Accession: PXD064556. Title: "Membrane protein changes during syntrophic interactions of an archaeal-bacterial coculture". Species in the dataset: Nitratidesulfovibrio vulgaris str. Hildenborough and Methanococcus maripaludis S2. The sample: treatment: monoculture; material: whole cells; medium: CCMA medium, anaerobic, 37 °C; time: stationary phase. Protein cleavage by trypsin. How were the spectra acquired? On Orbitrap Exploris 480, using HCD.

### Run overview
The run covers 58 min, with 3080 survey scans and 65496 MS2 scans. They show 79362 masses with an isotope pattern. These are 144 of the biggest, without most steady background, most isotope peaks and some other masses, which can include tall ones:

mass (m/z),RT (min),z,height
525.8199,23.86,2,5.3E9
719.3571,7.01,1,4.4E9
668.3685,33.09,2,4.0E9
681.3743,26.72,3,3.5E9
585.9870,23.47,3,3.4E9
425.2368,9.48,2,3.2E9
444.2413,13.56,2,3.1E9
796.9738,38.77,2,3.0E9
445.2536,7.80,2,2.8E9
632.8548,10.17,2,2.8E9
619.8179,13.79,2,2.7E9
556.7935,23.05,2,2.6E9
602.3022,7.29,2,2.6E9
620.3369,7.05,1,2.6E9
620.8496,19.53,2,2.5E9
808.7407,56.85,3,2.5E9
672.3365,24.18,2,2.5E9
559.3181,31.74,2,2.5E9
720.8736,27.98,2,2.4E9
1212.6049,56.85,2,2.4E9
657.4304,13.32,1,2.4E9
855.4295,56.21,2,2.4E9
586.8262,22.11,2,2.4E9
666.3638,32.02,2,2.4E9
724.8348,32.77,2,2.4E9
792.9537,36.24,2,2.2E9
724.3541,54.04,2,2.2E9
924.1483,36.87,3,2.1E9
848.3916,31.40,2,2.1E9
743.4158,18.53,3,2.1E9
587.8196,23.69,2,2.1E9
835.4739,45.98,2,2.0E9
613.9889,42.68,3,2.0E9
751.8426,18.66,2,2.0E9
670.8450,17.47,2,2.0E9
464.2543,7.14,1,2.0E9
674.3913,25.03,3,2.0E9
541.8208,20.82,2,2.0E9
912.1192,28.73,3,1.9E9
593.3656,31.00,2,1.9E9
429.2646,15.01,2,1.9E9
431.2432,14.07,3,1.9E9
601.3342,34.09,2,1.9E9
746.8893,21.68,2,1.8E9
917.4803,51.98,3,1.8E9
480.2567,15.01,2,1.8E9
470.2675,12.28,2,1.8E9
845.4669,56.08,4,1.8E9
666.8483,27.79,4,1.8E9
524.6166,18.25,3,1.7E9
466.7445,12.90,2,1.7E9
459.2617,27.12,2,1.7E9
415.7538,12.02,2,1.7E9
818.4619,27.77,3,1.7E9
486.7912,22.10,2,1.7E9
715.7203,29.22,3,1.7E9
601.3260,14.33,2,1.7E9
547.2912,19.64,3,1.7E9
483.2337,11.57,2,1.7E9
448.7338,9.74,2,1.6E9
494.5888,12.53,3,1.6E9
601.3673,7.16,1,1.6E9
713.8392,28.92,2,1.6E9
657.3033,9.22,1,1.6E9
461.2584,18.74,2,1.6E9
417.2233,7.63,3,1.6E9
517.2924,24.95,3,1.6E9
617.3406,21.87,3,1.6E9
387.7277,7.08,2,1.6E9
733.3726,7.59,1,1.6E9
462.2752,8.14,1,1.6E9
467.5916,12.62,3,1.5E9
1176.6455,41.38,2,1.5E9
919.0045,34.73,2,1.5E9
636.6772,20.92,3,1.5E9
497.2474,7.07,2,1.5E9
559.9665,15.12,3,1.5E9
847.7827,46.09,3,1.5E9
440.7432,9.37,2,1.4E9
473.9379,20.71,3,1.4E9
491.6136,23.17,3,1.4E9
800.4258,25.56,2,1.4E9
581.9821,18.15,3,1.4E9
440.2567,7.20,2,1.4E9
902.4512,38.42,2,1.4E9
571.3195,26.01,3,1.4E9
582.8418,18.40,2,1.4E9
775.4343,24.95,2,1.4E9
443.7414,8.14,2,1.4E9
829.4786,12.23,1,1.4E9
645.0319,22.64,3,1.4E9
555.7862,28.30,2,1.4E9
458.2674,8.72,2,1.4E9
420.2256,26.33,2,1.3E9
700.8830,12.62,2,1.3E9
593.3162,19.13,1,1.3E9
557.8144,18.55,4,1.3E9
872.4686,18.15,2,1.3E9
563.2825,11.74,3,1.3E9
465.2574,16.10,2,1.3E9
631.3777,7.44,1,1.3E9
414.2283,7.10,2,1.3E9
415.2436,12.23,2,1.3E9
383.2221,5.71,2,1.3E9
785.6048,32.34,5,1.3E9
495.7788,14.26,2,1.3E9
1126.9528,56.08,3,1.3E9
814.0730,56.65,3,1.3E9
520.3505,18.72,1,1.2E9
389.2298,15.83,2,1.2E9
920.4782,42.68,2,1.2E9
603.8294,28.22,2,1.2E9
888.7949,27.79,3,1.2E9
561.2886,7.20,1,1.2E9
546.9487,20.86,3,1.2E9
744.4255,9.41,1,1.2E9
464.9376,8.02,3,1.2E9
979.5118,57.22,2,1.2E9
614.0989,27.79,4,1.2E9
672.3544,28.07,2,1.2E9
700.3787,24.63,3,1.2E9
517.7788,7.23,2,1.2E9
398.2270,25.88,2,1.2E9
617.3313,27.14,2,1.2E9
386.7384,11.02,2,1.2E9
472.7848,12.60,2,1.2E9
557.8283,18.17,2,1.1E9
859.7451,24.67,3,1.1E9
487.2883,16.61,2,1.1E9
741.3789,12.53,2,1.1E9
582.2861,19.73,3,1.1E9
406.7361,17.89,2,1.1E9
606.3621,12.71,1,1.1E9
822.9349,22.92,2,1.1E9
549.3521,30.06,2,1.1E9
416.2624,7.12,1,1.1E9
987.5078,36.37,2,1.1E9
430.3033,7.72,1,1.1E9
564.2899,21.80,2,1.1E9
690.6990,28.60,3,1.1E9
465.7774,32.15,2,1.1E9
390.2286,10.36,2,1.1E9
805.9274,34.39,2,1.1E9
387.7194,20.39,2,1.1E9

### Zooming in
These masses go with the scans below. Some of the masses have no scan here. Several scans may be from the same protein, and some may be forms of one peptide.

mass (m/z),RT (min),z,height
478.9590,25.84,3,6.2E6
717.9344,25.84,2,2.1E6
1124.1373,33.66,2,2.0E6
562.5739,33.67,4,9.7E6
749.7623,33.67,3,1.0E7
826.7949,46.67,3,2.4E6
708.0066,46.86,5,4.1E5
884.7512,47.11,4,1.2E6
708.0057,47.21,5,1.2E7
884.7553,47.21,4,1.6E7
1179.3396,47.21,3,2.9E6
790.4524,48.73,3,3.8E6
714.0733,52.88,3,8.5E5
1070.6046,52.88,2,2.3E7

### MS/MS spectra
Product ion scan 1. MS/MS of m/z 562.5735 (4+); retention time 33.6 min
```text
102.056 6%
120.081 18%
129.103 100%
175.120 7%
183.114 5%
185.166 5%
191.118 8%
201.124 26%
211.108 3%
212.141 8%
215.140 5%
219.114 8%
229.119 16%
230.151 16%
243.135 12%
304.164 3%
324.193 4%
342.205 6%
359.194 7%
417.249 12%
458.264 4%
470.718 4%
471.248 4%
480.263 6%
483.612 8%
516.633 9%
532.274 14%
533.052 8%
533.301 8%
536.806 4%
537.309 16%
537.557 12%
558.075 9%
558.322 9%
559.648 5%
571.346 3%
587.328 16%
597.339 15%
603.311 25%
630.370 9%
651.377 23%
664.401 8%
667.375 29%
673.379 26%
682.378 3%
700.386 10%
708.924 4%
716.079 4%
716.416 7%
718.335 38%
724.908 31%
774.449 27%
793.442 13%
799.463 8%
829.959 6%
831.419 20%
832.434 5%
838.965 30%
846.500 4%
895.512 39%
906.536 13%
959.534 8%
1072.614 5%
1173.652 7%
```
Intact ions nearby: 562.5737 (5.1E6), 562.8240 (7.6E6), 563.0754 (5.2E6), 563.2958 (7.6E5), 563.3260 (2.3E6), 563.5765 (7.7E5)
Rank 1: TKEVLEVFKTLKLDADLER
Assignment confidence: 99%
Source protein: Large ribosomal subunit protein uL4 (rpl4, P60846)
Peaks accounted for:
```text
102.056 6% <imm(E)>
120.081 18% <imm(F)>
129.103 100% <none>
175.120 7% <y1>
183.114 5% <none>
185.166 5% <none>
191.118 8% <none>
201.124 26% <int. EV-CO>
211.108 3% <int. EV-H2O>
212.141 8% <b2-H2O>
215.140 5% <int. TL>
219.114 8% <none>
229.119 16% <int. EV>
230.151 16% <b2>
243.135 12% <int. LE>
304.164 3% <y2>
324.193 4% <int. EVL-H2O>
342.205 6% <int. EVL>
359.194 7% <b3>
417.249 12% <y3>
458.264 4% <b4>
470.718 4% <none>
471.248 4% <int. EVLE>
480.263 6% <y8^2>
483.612 8% <y12^3>
516.633 9% <y13^3>
532.274 14% <y4>
533.052 8% <none>
533.301 8% <none>
536.806 4% <y9^2>
537.309 16% <y18^4>
537.557 12% <y18^4+i>
558.075 9% <prec-H2O^4>
558.322 9% <prec-NH3^4>
559.648 5% <y14^3>
571.346 3% <b5>
587.328 16% <y10^2>
597.339 15% <y15^3>
603.311 25% <y5>
630.370 9% <y16^3>
651.377 23% <y11^2>
664.401 8% <none>
667.375 29% <none>
673.379 26% <y17^3>
682.378 3% <b6-H2O>
700.386 10% <b6>
708.924 4% <b12^2>
716.079 4% <y18^3>
716.416 7% <y18^3+i>
718.335 38% <y6>
724.908 31% <y12^2>
774.449 27% <y13^2>
793.442 13% <none>
799.463 8% <b7>
829.959 6% <y14-H2O^2>
831.419 20% <y7>
832.434 5% <none>
838.965 30% <y14^2>
846.500 4% <none>
895.512 39% <y15^2>
906.536 13% <none>
959.534 8% <y8>
1072.614 5% <y9>
1173.652 7% <y10>
```

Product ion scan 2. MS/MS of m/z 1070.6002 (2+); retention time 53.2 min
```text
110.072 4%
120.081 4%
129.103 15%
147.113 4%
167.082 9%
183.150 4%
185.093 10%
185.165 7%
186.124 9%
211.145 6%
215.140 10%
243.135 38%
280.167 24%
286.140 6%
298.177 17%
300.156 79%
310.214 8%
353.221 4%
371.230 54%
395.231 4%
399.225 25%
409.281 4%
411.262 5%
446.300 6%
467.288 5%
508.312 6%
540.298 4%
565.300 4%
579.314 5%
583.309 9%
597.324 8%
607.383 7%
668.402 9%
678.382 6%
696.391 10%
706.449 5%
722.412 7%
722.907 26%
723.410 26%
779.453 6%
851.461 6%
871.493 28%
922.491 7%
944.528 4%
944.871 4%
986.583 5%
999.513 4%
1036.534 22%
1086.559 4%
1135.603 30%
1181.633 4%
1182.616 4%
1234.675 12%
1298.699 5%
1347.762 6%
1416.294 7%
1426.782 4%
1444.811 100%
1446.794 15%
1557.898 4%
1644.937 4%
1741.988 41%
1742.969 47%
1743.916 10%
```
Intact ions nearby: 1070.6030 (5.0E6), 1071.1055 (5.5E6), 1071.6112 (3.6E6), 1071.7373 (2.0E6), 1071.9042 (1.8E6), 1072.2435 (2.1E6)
Rank 1: IEGVPSLPLVVNAEFESLVK
Assignment confidence: 99%
Source protein: Large ribosomal subunit protein uL4 (rpl4, P60846)
Peaks accounted for:
```text
110.072 4% <none>
120.081 4% <imm(F)>
129.103 15% <y1-H2O>
147.113 4% <y1>
167.082 9% <int. PS-H2O>
183.150 4% <int. LP-CO>
185.093 10% <int. PS>
185.165 7% <none>
186.124 9% <none>
211.145 6% <int. LP>
215.140 10% <a2>
243.135 38% <b2>
280.167 24% <int. PSL-H2O>
286.140 6% <int. EGV>
298.177 17% <int. PSL>
300.156 79% <b3>
310.214 8% <int. PLV>
353.221 4% <none>
371.230 54% <a4>
395.231 4% <int. PSLP>
399.225 25% <b4>
409.281 4% <int. PLVV>
411.262 5% <int. SLPL>
446.300 6% <y4>
467.288 5% <none>
508.312 6% <int. PSLPL>
540.298 4% <none>
565.300 4% <b6-H2O>
579.314 5% <none>
583.309 9% <b6>
597.324 8% <none>
607.383 7% <int. PSLPLV>
668.402 9% <a7>
678.382 6% <b7-H2O>
696.391 10% <b7>
706.449 5% <none>
722.412 7% <y6>
722.907 26% <y13^2>
723.410 26% <y13^2+i>
779.453 6% <y14^2>
851.461 6% <y7>
871.493 28% <y16^2>
922.491 7% <y8>
944.528 4% <none>
944.871 4% <none>
986.583 5% <none>
999.513 4% <none>
1036.534 22% <y9>
1086.559 4% <none>
1135.603 30% <y10>
1181.633 4% <none>
1182.616 4% <none>
1234.675 12% <y11>
1298.699 5% <none>
1347.762 6% <y12>
1416.294 7% <none>
1426.782 4% <y13-H2O>
1444.811 100% <y13>
1446.794 15% <none>
1557.898 4% <y14>
1644.937 4% <y15>
1741.988 41% <y16>
1742.969 47% <none>
1743.916 10% <none>
```

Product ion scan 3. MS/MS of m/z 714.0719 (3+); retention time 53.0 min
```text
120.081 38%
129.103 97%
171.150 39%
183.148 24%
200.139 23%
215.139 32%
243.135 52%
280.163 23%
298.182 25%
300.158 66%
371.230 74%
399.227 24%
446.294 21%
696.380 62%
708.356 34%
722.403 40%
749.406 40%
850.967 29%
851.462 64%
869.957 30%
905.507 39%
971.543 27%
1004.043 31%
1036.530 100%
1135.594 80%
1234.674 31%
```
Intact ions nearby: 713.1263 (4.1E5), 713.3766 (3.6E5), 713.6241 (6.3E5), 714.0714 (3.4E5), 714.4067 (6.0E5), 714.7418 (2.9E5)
Same neutral mass as scan 2, in a different charge state and at about the same time. Recurring here: that scan's b4, b7, y4, y6, y7, y9, y10 and y11.
Rank 1: IEGVPSLPLVVNAEFESLVK
Assignment confidence: 99%
Source protein: Large ribosomal subunit protein uL4 (rpl4, P60846)
Peaks accounted for:
```text
120.081 38% <imm(F)>
129.103 97% <y1-H2O>
171.150 39% <none>
183.148 24% <none>
200.139 23% <none>
215.139 32% <a2>
243.135 52% <b2>
280.163 23% <none>
298.182 25% <none>
300.158 66% <b3>
371.230 74% <a4>
399.227 24% <b4>
446.294 21% <y4>
696.380 62% <b7>
708.356 34% <none>
722.403 40% <y6>
749.406 40% <none>
850.967 29% <none>
851.462 64% <y7>
869.957 30% <none>
905.507 39% <none>
971.543 27% <none>
1004.043 31% <none>
1036.530 100% <y9>
1135.594 80% <y10>
1234.674 31% <y11>
```

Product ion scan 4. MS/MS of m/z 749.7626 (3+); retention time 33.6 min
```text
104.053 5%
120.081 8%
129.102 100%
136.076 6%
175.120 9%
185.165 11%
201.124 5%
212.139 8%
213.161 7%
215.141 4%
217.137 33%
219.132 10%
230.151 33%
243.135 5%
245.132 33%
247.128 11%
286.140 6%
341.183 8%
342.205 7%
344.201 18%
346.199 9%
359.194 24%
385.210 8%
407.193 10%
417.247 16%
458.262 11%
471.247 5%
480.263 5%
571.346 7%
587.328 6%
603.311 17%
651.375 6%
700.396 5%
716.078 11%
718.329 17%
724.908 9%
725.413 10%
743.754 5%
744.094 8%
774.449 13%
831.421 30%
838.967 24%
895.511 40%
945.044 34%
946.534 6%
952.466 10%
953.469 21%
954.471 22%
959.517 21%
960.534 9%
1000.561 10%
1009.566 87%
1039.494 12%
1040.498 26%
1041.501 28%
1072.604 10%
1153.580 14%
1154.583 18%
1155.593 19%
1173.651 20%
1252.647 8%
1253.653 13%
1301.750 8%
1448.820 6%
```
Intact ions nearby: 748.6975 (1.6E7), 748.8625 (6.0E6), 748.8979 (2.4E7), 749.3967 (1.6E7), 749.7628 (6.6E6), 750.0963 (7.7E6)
The same neutral mass as scan 1, at another charge and at about the same time. Shared peaks include scan 1's y10, y10^2, y11^2, y12^2, y13^2, y14^2, y15^2 and y18^3.
Rank 1: TKEVLEVFKTLKLDADLER
Assignment confidence: 99%
Source protein: Large ribosomal subunit protein uL4 (rpl4, P60846)
Peaks accounted for:
```text
104.053 5% <none>
120.081 8% <imm(F)>
129.102 100% <none>
136.076 6% <none>
175.120 9% <y1>
185.165 11% <int. VL-CO>
201.124 5% <none>
212.139 8% <b2-H2O>
213.161 7% <int. VL>
215.141 4% <int. TL>
217.137 33% <none>
219.132 10% <none>
230.151 33% <b2>
243.135 5% <int. LE>
245.132 33% <none>
247.128 11% <none>
286.140 6% <none>
341.183 8% <b3-H2O>
342.205 7% <int. EVL>
344.201 18% <none>
346.199 9% <none>
359.194 24% <b3>
385.210 8% <none>
407.193 10% <none>
417.247 16% <y3>
458.262 11% <b4>
471.247 5% <int. EVLE>
480.263 5% <y8^2>
571.346 7% <b5>
587.328 6% <y10^2>
603.311 17% <y5>
651.375 6% <y11^2>
700.396 5% <b6>
716.078 11% <y18^3>
718.329 17% <none>
724.908 9% <y12^2>
725.413 10% <y12^2+i>
743.754 5% <prec-H2O^3>
744.094 8% <prec-H2O^3+i>
774.449 13% <y13^2>
831.421 30% <y7>
838.967 24% <y14^2>
895.511 40% <y15^2>
945.044 34% <y16^2>
946.534 6% <b8>
952.466 10% <none>
953.469 21% <none>
954.471 22% <none>
959.517 21% <y8>
960.534 9% <none>
1000.561 10% <y17-H2O^2>
1009.566 87% <y17^2>
1039.494 12% <none>
1040.498 26% <none>
1041.501 28% <none>
1072.604 10% <y9>
1153.580 14% <none>
1154.583 18% <none>
1155.593 19% <none>
1173.651 20% <y10>
1252.647 8% <none>
1253.653 13% <none>
1301.750 8% <y11>
1448.820 6% <y12>
```

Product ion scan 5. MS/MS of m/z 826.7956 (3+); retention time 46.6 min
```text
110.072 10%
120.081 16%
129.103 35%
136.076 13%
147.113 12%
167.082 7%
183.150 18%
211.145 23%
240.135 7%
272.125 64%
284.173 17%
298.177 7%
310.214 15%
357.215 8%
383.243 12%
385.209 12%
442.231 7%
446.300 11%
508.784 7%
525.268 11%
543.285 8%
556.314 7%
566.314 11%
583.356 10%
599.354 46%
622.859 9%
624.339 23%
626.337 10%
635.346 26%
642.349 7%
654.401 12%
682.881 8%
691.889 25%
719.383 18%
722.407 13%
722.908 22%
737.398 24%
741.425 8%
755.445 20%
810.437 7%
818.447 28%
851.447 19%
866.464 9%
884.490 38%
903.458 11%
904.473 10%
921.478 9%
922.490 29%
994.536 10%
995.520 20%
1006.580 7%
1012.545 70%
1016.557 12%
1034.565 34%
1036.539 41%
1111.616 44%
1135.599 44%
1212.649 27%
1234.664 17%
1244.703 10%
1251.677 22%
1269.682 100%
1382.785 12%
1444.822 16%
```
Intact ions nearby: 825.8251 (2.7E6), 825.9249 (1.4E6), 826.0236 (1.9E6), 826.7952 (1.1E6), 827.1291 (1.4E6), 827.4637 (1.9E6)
Compared with scan 3, this peptide measures about 338.17 Da heavier. The peaks in common include that scan's y4, y6, y7, y9, y10 and y11. Shifted by that mass: scan 3's b4 to 737.40 (b7 here), b7 to 1034.57 (b10 here).
Rank 1: GH(ox)KIEGVPSLPLVVNAEFESLVK
Assignment confidence: 60%
Source protein: Large ribosomal subunit protein uL4 (rpl4, P60846), if the peptide is right
Peaks accounted for:
```text
110.072 10% <imm(H)>
120.081 16% <imm(F)>
129.103 35% <y1-H2O>
136.076 13% <none>
147.113 12% <y1>
167.082 7% <none>
183.150 18% <none>
211.145 23% <none>
240.135 7% <none>
272.125 64% <none>
284.173 17% <none>
298.177 7% <int. PSL>
310.214 15% <int. PLV>
357.215 8% <none>
383.243 12% <none>
385.209 12% <none>
442.231 7% <none>
446.300 11% <y4>
508.784 7% <b10-H2O^2>
525.268 11% <none>
543.285 8% <none>
556.314 7% <none>
566.314 11% <b11^2>
583.356 10% <none>
599.354 46% <none>
622.859 9% <b12^2>
624.339 23% <none>
626.337 10% <none>
635.346 26% <none>
642.349 7% <none>
654.401 12% <none>
682.881 8% <none>
691.889 25% <none>
719.383 18% <b7-H2O>
722.407 13% <y6>
722.908 22% <y13^2>
737.398 24% <b7>
741.425 8% <none>
755.445 20% <none>
810.437 7% <none>
818.447 28% <none>
851.447 19% <y7>
866.464 9% <none>
884.490 38% <none>
903.458 11% <b9-H2O>
904.473 10% <y8-H2O>
921.478 9% <b9>
922.490 29% <y8>
994.536 10% <none>
995.520 20% <none>
1006.580 7% <none>
1012.545 70% <none>
1016.557 12% <b10-H2O>
1034.565 34% <b10>
1036.539 41% <y9>
1111.616 44% <none>
1135.599 44% <y10>
1212.649 27% <none>
1234.664 17% <y11>
1244.703 10% <b12>
1251.677 22% <none>
1269.682 100% <none>
1382.785 12% <none>
1444.822 16% <y13>
```

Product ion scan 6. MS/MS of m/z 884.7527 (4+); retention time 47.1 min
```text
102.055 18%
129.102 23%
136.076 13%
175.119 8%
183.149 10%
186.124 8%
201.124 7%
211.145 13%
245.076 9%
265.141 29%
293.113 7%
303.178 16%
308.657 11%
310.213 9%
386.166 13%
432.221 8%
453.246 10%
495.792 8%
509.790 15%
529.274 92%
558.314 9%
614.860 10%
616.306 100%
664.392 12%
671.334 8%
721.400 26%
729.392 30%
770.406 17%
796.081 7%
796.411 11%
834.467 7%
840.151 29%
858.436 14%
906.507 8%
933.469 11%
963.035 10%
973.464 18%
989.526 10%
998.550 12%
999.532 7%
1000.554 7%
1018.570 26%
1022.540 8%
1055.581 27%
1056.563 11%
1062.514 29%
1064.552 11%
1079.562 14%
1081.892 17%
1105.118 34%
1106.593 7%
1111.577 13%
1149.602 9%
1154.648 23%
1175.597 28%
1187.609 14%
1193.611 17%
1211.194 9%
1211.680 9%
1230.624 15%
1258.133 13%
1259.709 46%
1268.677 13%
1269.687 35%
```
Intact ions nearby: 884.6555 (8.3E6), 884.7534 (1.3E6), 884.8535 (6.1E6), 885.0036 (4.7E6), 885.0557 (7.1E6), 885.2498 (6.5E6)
Rank 1: GHKIEGVPSLPLVVNAEFESLVKTKEVLEVFK
Assignment confidence: 90%
Source protein: Large ribosomal subunit protein uL4 (rpl4, P60846)
Peaks accounted for:
```text
102.055 18% <imm(E)>
129.102 23% <y1-H2O>
136.076 13% <none>
175.119 8% <none>
183.149 10% <none>
186.124 8% <none>
201.124 7% <none>
211.145 13% <none>
245.076 9% <none>
265.141 29% <none>
293.113 7% <none>
303.178 16% <none>
308.657 11% <none>
310.213 9% <int. PLV>
386.166 13% <none>
432.221 8% <none>
453.246 10% <b9^2>
495.792 8% <none>
509.790 15% <b10^2>
529.274 92% <none>
558.314 9% <b11^2>
614.860 10% <b12^2>
616.306 100% <none>
664.392 12% <b13^2>
671.334 8% <none>
721.400 26% <b7>
729.392 30% <none>
770.406 17% <none>
796.081 7% <none>
796.411 11% <none>
834.467 7% <none>
840.151 29% <y22^3>
858.436 14% <none>
906.507 8% <none>
933.469 11% <none>
963.035 10% <y16^2>
973.464 18% <none>
989.526 10% <none>
998.550 12% <y17^2>
999.532 7% <none>
1000.554 7% <b10-H2O>
1018.570 26% <b10>
1022.540 8% <none>
1055.581 27% <y18^2>
1056.563 11% <none>
1062.514 29% <none>
1064.552 11% <none>
1079.562 14% <none>
1081.892 17% <none>
1105.118 34% <y19^2>
1106.593 7% <none>
1111.577 13% <none>
1149.602 9% <none>
1154.648 23% <y20^2>
1175.597 28% <none>
1187.609 14% <none>
1193.611 17% <none>
1211.194 9% <y21^2>
1211.680 9% <b12-NH3>
1230.624 15% <none>
1258.133 13% <none>
1259.709 46% <y22^2>
1268.677 13% <none>
1269.687 35% <none>
```
Likely interfering peptide: GKLENEVYEIPYEQDFKIALLKLHSMGADIDELSPEQR/5 at m/z 884.45, with y1 175.12, b2 186.12, y2 303.18, y3 432.22, y4 529.27, y5 616.31, b6 671.33, y6 729.39, b7 770.41, y7 858.44, b8 933.47, y8 973.46, b9 1062.51, b10 1175.60

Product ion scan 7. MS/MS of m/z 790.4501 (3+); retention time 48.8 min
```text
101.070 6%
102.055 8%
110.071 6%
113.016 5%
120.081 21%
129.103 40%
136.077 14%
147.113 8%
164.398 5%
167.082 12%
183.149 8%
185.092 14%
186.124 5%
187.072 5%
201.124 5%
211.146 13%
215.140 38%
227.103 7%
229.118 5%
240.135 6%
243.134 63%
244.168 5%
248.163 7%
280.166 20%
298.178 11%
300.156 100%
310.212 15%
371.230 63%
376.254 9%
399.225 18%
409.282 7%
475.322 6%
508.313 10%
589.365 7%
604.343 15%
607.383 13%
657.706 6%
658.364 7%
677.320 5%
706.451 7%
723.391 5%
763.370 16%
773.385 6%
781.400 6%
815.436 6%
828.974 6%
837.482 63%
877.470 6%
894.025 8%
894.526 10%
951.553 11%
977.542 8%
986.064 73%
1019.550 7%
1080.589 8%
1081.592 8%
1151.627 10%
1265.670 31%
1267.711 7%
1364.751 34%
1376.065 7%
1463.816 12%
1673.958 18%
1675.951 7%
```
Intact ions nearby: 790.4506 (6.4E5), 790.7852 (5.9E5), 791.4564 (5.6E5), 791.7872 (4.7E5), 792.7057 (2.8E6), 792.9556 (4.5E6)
Relative to scan 3, the neutral mass is about 229.13 Da heavier. The peaks in common include that scan's b2, b3 and b4. Moved by the same mass: that scan's y6 to 951.55 (y8 here), y7 to 1080.59 (y9 here), y9 to 1265.67 (y11 here), y10 to 1364.75 (y12 here), y11 to 1463.82 (y13 here).
Rank 1: IEGVPSLPLVVNAEFESLVKTK
Assignment confidence: 99%
Source protein: Large ribosomal subunit protein uL4 (rpl4, P60846)
Peaks accounted for:
```text
101.070 6% <none>
102.055 8% <imm(E)>
110.071 6% <none>
113.016 5% <none>
120.081 21% <imm(F)>
129.103 40% <y1-H2O>
136.077 14% <none>
147.113 8% <y1>
164.398 5% <none>
167.082 12% <int. PS-H2O>
183.149 8% <int. LP-CO>
185.092 14% <int. PS>
186.124 5% <none>
187.072 5% <int. EG>
201.124 5% <int. SL>
211.146 13% <int. LP>
215.140 38% <a2>
227.103 7% <none>
229.118 5% <none>
240.135 6% <none>
243.134 63% <b2>
244.168 5% <none>
248.163 7% <y2>
280.166 20% <int. PSL-H2O>
298.178 11% <int. PSL>
300.156 100% <b3>
310.212 15% <int. PLV>
371.230 63% <a4>
376.254 9% <y3>
399.225 18% <b4>
409.282 7% <int. PLVV>
475.322 6% <y4>
508.313 10% <int. PSLPL>
589.365 7% <none>
604.343 15% <none>
607.383 13% <int. PSLPLV>
657.706 6% <none>
658.364 7% <none>
677.320 5% <none>
706.451 7% <none>
723.391 5% <y13-H2O^2>
763.370 16% <none>
773.385 6% <none>
781.400 6% <none>
815.436 6% <none>
828.974 6% <y15-NH3^2>
837.482 63% <y15^2>
877.470 6% <none>
894.025 8% <y16^2>
894.526 10% <y16^2+i>
951.553 11% <y8>
977.542 8% <y18-NH3^2>
986.064 73% <y18^2>
1019.550 7% <none>
1080.589 8% <y9>
1081.592 8% <y9+i>
1151.627 10% <y10>
1265.670 31% <y11>
1267.711 7% <none>
1364.751 34% <y12>
1376.065 7% <none>
1463.816 12% <y13>
1673.958 18% <y15>
1675.951 7% <none>
```

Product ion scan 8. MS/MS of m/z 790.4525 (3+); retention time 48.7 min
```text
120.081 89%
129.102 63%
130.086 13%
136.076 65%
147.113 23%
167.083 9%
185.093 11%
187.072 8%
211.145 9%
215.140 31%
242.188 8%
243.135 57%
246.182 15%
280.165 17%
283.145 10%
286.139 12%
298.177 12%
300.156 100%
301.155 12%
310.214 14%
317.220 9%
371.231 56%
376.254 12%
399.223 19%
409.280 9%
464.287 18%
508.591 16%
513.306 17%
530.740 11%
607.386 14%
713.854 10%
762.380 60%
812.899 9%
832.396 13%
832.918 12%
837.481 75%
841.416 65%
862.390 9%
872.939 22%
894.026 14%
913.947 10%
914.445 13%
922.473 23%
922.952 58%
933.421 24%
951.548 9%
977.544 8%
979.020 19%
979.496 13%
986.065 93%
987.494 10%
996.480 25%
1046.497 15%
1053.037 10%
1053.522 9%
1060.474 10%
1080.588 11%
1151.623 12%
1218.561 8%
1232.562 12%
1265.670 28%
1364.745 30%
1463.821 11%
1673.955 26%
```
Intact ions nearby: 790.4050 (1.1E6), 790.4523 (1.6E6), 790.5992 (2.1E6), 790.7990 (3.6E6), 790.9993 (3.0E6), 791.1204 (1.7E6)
The same precursor as scan 7 and at about the same time. The peaks in common include that scan's y10, y11, y12, y13, y15, y15^2, y16^2 and y18^2.
Rank 1: IEGVPSLPLVVNAEFESLVKTK
Assignment confidence: 99%
Source protein: Large ribosomal subunit protein uL4 (rpl4, P60846)
Peaks accounted for:
```text
120.081 89% <imm(F)>
129.102 63% <y1-H2O>
130.086 13% <y1-NH3>
136.076 65% <none>
147.113 23% <y1>
167.083 9% <int. PS-H2O>
185.093 11% <int. PS>
187.072 8% <int. EG>
211.145 9% <int. LP>
215.140 31% <a2>
242.188 8% <none>
243.135 57% <b2>
246.182 15% <none>
280.165 17% <int. PSL-H2O>
283.145 10% <none>
286.139 12% <int. EGV>
298.177 12% <int. PSL>
300.156 100% <b3>
301.155 12% <none>
310.214 14% <int. PLV>
317.220 9% <none>
371.231 56% <none>
376.254 12% <y3>
399.223 19% <b4>
409.280 9% <int. PLVV>
464.287 18% <none>
508.591 16% <none>
513.306 17% <none>
530.740 11% <none>
607.386 14% <int. PSLPLV>
713.854 10% <none>
762.380 60% <none>
812.899 9% <none>
832.396 13% <none>
832.918 12% <none>
837.481 75% <y15^2>
841.416 65% <none>
862.390 9% <none>
872.939 22% <none>
894.026 14% <y16^2>
913.947 10% <none>
914.445 13% <none>
922.473 23% <none>
922.952 58% <none>
933.421 24% <none>
951.548 9% <y8>
977.544 8% <y18-NH3^2>
979.020 19% <none>
979.496 13% <none>
986.065 93% <y18^2>
987.494 10% <none>
996.480 25% <none>
1046.497 15% <none>
1053.037 10% <none>
1053.522 9% <none>
1060.474 10% <none>
1080.588 11% <y9>
1151.623 12% <y10>
1218.561 8% <none>
1232.562 12% <none>
1265.670 28% <y11>
1364.745 30% <y12>
1463.821 11% <y13>
1673.955 26% <y15>
```
Likely interfering peptide: LKEMNMDALADVLGKDVLFYGTPSFRNDDLDFAVK/5 at m/z 790.40, with b2 242.19, y2 246.18, y3 317.22, b3 371.23, y4 464.29, b8 933.42, b9 1046.50, b11 1232.56

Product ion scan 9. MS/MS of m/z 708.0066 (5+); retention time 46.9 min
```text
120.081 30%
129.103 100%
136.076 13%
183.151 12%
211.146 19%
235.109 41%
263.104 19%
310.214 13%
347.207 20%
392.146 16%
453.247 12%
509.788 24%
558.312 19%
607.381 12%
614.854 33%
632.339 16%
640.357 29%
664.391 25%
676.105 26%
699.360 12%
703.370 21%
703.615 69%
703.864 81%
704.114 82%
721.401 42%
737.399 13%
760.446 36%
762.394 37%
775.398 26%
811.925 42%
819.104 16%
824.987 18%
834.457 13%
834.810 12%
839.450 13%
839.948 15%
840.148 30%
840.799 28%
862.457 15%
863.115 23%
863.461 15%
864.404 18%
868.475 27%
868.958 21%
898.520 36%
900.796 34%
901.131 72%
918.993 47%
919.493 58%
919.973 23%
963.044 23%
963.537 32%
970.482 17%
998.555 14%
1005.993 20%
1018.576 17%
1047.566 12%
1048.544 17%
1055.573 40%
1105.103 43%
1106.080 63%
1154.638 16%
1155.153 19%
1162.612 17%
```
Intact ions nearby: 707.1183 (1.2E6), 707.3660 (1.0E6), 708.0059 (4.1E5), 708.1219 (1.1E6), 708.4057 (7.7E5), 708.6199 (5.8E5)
Same neutral mass as scan 6, at another charge and at about the same time. The peaks in common include scan 6's b12^2, b13^2, y16^2, y17^2, y18^2, y19^2, y20^2 and y22^3.
Rank 1: GHKIEGVPSLPLVVNAEFESLVKTKEVLEVFK
Assignment confidence: 90%
Source protein: Large ribosomal subunit protein uL4 (rpl4, P60846)
Peaks accounted for:
```text
120.081 30% <imm(F)>
129.103 100% <y1-H2O>
136.076 13% <none>
183.151 12% <none>
211.146 19% <none>
235.109 41% <none>
263.104 19% <none>
310.214 13% <int. PLV>
347.207 20% <none>
392.146 16% <none>
453.247 12% <b9^2>
509.788 24% <b10^2>
558.312 19% <b11^2>
607.381 12% <int. PSLPLV>
614.854 33% <b12^2>
632.339 16% <none>
640.357 29% <none>
664.391 25% <b13^2>
676.105 26% <none>
699.360 12% <none>
703.370 21% <none>
703.615 69% <none>
703.864 81% <none>
704.114 82% <none>
721.401 42% <b7>
737.399 13% <none>
760.446 36% <y13^2>
762.394 37% <none>
775.398 26% <none>
811.925 42% <none>
819.104 16% <none>
824.987 18% <y14^2>
834.457 13% <none>
834.810 12% <none>
839.450 13% <none>
839.948 15% <none>
840.148 30% <y22^3>
840.799 28% <none>
862.457 15% <b17-NH3^2>
863.115 23% <none>
863.461 15% <none>
864.404 18% <none>
868.475 27% <none>
868.958 21% <none>
898.520 36% <y15^2>
900.796 34% <none>
901.131 72% <none>
918.993 47% <none>
919.493 58% <none>
919.973 23% <none>
963.044 23% <y16^2>
963.537 32% <y16^2+i>
970.482 17% <none>
998.555 14% <y17^2>
1005.993 20% <none>
1018.576 17% <b10>
1047.566 12% <none>
1048.544 17% <none>
1055.573 40% <y18^2>
1105.103 43% <y19^2>
1106.080 63% <none>
1154.638 16% <y20^2>
1155.153 19% <none>
1162.612 17% <none>
```

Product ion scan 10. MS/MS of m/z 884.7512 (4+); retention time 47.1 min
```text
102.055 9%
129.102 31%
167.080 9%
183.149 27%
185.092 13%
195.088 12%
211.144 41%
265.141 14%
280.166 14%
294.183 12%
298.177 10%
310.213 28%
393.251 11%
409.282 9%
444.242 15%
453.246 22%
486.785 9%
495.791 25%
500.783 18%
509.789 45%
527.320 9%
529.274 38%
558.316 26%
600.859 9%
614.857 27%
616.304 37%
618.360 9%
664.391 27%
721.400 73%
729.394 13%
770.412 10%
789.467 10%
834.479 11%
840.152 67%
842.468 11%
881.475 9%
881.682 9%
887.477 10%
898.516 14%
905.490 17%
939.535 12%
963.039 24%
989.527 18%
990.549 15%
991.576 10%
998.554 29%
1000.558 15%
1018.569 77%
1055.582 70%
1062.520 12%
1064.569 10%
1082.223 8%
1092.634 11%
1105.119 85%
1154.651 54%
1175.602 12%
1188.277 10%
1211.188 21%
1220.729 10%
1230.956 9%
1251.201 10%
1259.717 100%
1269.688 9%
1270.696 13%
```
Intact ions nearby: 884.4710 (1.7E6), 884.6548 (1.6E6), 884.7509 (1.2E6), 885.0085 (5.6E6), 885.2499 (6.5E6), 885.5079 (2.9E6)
The same precursor as scan 6 and at about the same time. Shared peaks include that scan's y16^2, y17^2, y18^2, y19^2, y20^2, y21^2, y22^2 and y22^3.
Rank 1: GHKIEGVPSLPLVVNAEFESLVKTKEVLEVFK
Assignment confidence: 99%
Source protein: Large ribosomal subunit protein uL4 (rpl4, P60846)
Peaks accounted for:
```text
102.055 9% <imm(E)>
129.102 31% <y1-H2O>
167.080 9% <int. PS-H2O>
183.149 27% <int. LP-CO>
185.092 13% <int. PS>
195.088 12% <b2>
211.144 41% <int. LP>
265.141 14% <none>
280.166 14% <int. PSL-H2O>
294.183 12% <y2>
298.177 10% <int. PSL>
310.213 28% <int. PLV>
393.251 11% <y3>
409.282 9% <int. PLVV>
444.242 15% <b9-H2O^2>
453.246 22% <b9^2>
486.785 9% <none>
495.791 25% <none>
500.783 18% <b10-H2O^2>
509.789 45% <b10^2>
527.320 9% <none>
529.274 38% <none>
558.316 26% <b11^2>
600.859 9% <none>
614.857 27% <b12^2>
616.304 37% <none>
618.360 9% <none>
664.391 27% <b13^2>
721.400 73% <b7>
729.394 13% <none>
770.412 10% <none>
789.467 10% <none>
834.479 11% <none>
840.152 67% <y22^3>
842.468 11% <none>
881.475 9% <none>
881.682 9% <none>
887.477 10% <b9-H2O>
898.516 14% <y15^2>
905.490 17% <b9>
939.535 12% <none>
963.039 24% <y16^2>
989.527 18% <none>
990.549 15% <none>
991.576 10% <y8>
998.554 29% <y17^2>
1000.558 15% <b10-H2O>
1018.569 77% <b10>
1055.582 70% <y18^2>
1062.520 12% <none>
1064.569 10% <none>
1082.223 8% <none>
1092.634 11% <y9>
1105.119 85% <y19^2>
1154.651 54% <y20^2>
1175.602 12% <none>
1188.277 10% <none>
1211.188 21% <y21^2>
1220.729 10% <y10>
1230.956 9% <none>
1251.201 10% <y22-NH3^2>
1259.717 100% <y22^2>
1269.688 9% <none>
1270.696 13% <none>
```
Likely interfering peptide: GKLENEVYEIPYEQDFKIALLKLHSMGADIDELSPEQR/5 at m/z 884.45, with y4 529.27, y5 616.30, y6 729.39, b9 1062.52, b10 1175.60

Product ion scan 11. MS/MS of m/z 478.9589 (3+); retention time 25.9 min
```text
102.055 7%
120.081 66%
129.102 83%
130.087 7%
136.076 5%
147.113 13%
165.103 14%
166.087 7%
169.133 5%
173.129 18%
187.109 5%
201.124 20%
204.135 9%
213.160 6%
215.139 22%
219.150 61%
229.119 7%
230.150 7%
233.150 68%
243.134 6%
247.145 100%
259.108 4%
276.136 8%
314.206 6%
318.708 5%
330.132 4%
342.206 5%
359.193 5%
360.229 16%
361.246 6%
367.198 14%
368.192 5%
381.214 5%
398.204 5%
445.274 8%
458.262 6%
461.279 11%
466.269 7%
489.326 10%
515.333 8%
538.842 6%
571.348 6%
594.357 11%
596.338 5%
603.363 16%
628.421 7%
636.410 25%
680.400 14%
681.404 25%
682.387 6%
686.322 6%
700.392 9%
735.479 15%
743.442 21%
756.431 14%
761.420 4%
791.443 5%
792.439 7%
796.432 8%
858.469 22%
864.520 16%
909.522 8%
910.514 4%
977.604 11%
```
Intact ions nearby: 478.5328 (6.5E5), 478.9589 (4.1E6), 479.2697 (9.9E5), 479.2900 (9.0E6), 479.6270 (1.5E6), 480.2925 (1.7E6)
Against scan 1, this peptide measures about 812.41 Da lighter. Shared peaks include scan 1's b2, b3, b4, b5 and b6. Shifted by that mass, divided by the ion's charge: that scan's y10 to 361.25 (y3 here), y12^2 to 318.71 (y5^2 here), y18^3 to 445.27 (y11^3 here).
Rank 1: TKEVLEVFKTLK
Assignment confidence: 99%
Source protein: Large ribosomal subunit protein uL4 (rpl4, P60846)
Peaks accounted for:
```text
102.055 7% <imm(E)>
120.081 66% <imm(F)>
129.102 83% <y1-H2O>
130.087 7% <y1-NH3>
136.076 5% <none>
147.113 13% <y1>
165.103 14% <none>
166.087 7% <none>
169.133 5% <none>
173.129 18% <none>
187.109 5% <none>
201.124 20% <none>
204.135 9% <none>
213.160 6% <none>
215.139 22% <none>
219.150 61% <none>
229.119 7% <none>
230.150 7% <b2>
233.150 68% <none>
243.134 6% <none>
247.145 100% <none>
259.108 4% <none>
276.136 8% <none>
314.206 6% <none>
318.708 5% <y5^2>
330.132 4% <none>
342.206 5% <int. EVL>
359.193 5% <b3>
360.229 16% <none>
361.246 6% <y3>
367.198 14% <none>
368.192 5% <none>
381.214 5% <none>
398.204 5% <none>
445.274 8% <y11^3>
458.262 6% <b4>
461.279 11% <none>
466.269 7% <none>
489.326 10% <none>
515.333 8% <none>
538.842 6% <y9^2>
571.348 6% <b5>
594.357 11% <y10-H2O^2>
596.338 5% <none>
603.363 16% <y10^2>
628.421 7% <none>
636.410 25% <y5>
680.400 14% <none>
681.404 25% <none>
682.387 6% <none>
686.322 6% <none>
700.392 9% <b6>
735.479 15% <y6>
743.442 21% <none>
756.431 14% <none>
761.420 4% <none>
791.443 5% <none>
792.439 7% <none>
796.432 8% <none>
858.469 22% <none>
864.520 16% <y7>
909.522 8% <none>
910.514 4% <none>
977.604 11% <y8>
```

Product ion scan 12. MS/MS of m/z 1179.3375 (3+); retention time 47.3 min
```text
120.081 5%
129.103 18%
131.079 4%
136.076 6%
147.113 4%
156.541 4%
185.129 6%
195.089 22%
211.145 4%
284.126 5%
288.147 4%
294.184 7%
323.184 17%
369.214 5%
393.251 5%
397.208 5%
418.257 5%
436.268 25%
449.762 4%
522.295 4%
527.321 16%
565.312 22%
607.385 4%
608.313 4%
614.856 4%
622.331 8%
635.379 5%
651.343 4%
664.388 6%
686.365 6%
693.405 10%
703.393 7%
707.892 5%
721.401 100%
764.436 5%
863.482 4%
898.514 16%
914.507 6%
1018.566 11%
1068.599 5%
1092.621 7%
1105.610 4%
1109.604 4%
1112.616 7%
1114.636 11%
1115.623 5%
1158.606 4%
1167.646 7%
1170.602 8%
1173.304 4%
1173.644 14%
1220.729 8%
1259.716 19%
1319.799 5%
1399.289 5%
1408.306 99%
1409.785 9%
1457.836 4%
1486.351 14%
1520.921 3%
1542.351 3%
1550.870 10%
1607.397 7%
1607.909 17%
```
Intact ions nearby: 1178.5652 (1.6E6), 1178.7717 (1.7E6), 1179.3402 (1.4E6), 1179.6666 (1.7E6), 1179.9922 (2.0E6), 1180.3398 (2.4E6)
The same neutral mass as scan 9, at another charge and at about the same time. Recurring here: that scan's b7, b10, b12^2, b13^2 and y15^2.
Rank 1: GHKIEGVPSLPLVVNAEFESLVKTKEVLEVFK
Assignment confidence: 99%
Source protein: Large ribosomal subunit protein uL4 (rpl4, P60846)
Peaks accounted for:
```text
120.081 5% <imm(F)>
129.103 18% <y1-H2O>
131.079 4% <none>
136.076 6% <none>
147.113 4% <y1>
156.541 4% <none>
185.129 6% <none>
195.089 22% <b2>
211.145 4% <int. LP>
284.126 5% <none>
288.147 4% <none>
294.184 7% <y2>
323.184 17% <b3>
369.214 5% <none>
393.251 5% <y3>
397.208 5% <none>
418.257 5% <b4-H2O>
436.268 25% <b4>
449.762 4% <none>
522.295 4% <y4>
527.321 16% <none>
565.312 22% <b5>
607.385 4% <int. PSLPLV>
608.313 4% <none>
614.856 4% <b12^2>
622.331 8% <b6>
635.379 5% <y5>
651.343 4% <none>
664.388 6% <b13^2>
686.365 6% <none>
693.405 10% <a7>
703.393 7% <b7-H2O>
707.892 5% <none>
721.401 100% <b7>
764.436 5% <none>
863.482 4% <y7>
898.514 16% <y15^2>
914.507 6% <none>
1018.566 11% <b10>
1068.599 5% <none>
1092.621 7% <none>
1105.610 4% <none>
1109.604 4% <none>
1112.616 7% <none>
1114.636 11% <y30^3>
1115.623 5% <b11>
1158.606 4% <none>
1167.646 7% <none>
1170.602 8% <none>
1173.304 4% <none>
1173.644 14% <none>
1220.729 8% <y10>
1259.716 19% <y22^2>
1319.799 5% <y11>
1399.289 5% <y25-H2O^2>
1408.306 99% <y25^2>
1409.785 9% <none>
1457.836 4% <y26^2>
1486.351 14% <y27^2>
1520.921 3% <none>
1542.351 3% <y28-NH3^2>
1550.870 10% <y28^2>
1607.397 7% <y29^2>
1607.909 17% <y29^2+i>
```

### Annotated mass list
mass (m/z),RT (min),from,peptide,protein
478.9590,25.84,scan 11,TKEVLEVFKTLK,rpl4
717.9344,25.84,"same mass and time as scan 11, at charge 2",TKEVLEVFKTLK,rpl4
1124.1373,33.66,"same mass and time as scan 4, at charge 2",TKEVLEVFKTLKLDADLER,rpl4
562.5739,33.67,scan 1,TKEVLEVFKTLKLDADLER,rpl4
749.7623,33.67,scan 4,TKEVLEVFKTLKLDADLER,rpl4
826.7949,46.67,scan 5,GH(ox)KIEGVPSLPLVVNAEFESLVK (uncertain),"rpl4, if the peptide is right"
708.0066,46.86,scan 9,GHKIEGVPSLPLVVNAEFESLVKTKEVLEVFK,rpl4
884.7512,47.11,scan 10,GHKIEGVPSLPLVVNAEFESLVKTKEVLEVFK,rpl4
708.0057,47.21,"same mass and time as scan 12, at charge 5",GHKIEGVPSLPLVVNAEFESLVKTKEVLEVFK,rpl4
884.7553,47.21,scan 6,GHKIEGVPSLPLVVNAEFESLVKTKEVLEVFK,rpl4
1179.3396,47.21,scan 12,GHKIEGVPSLPLVVNAEFESLVKTKEVLEVFK,rpl4
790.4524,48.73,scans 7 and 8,IEGVPSLPLVVNAEFESLVKTK,rpl4
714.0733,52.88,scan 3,IEGVPSLPLVVNAEFESLVK,rpl4
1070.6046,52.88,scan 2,IEGVPSLPLVVNAEFESLVK,rpl4

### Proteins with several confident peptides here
- Scans 1, 2, 3, 4, 6, 7, 8, 9, 10, 11 and 12: 5 peptides of Large ribosomal subunit protein uL4 (rpl4, P60846). These scans cover residues 129-170 of its 252 residues. Scan 5 may belong here too.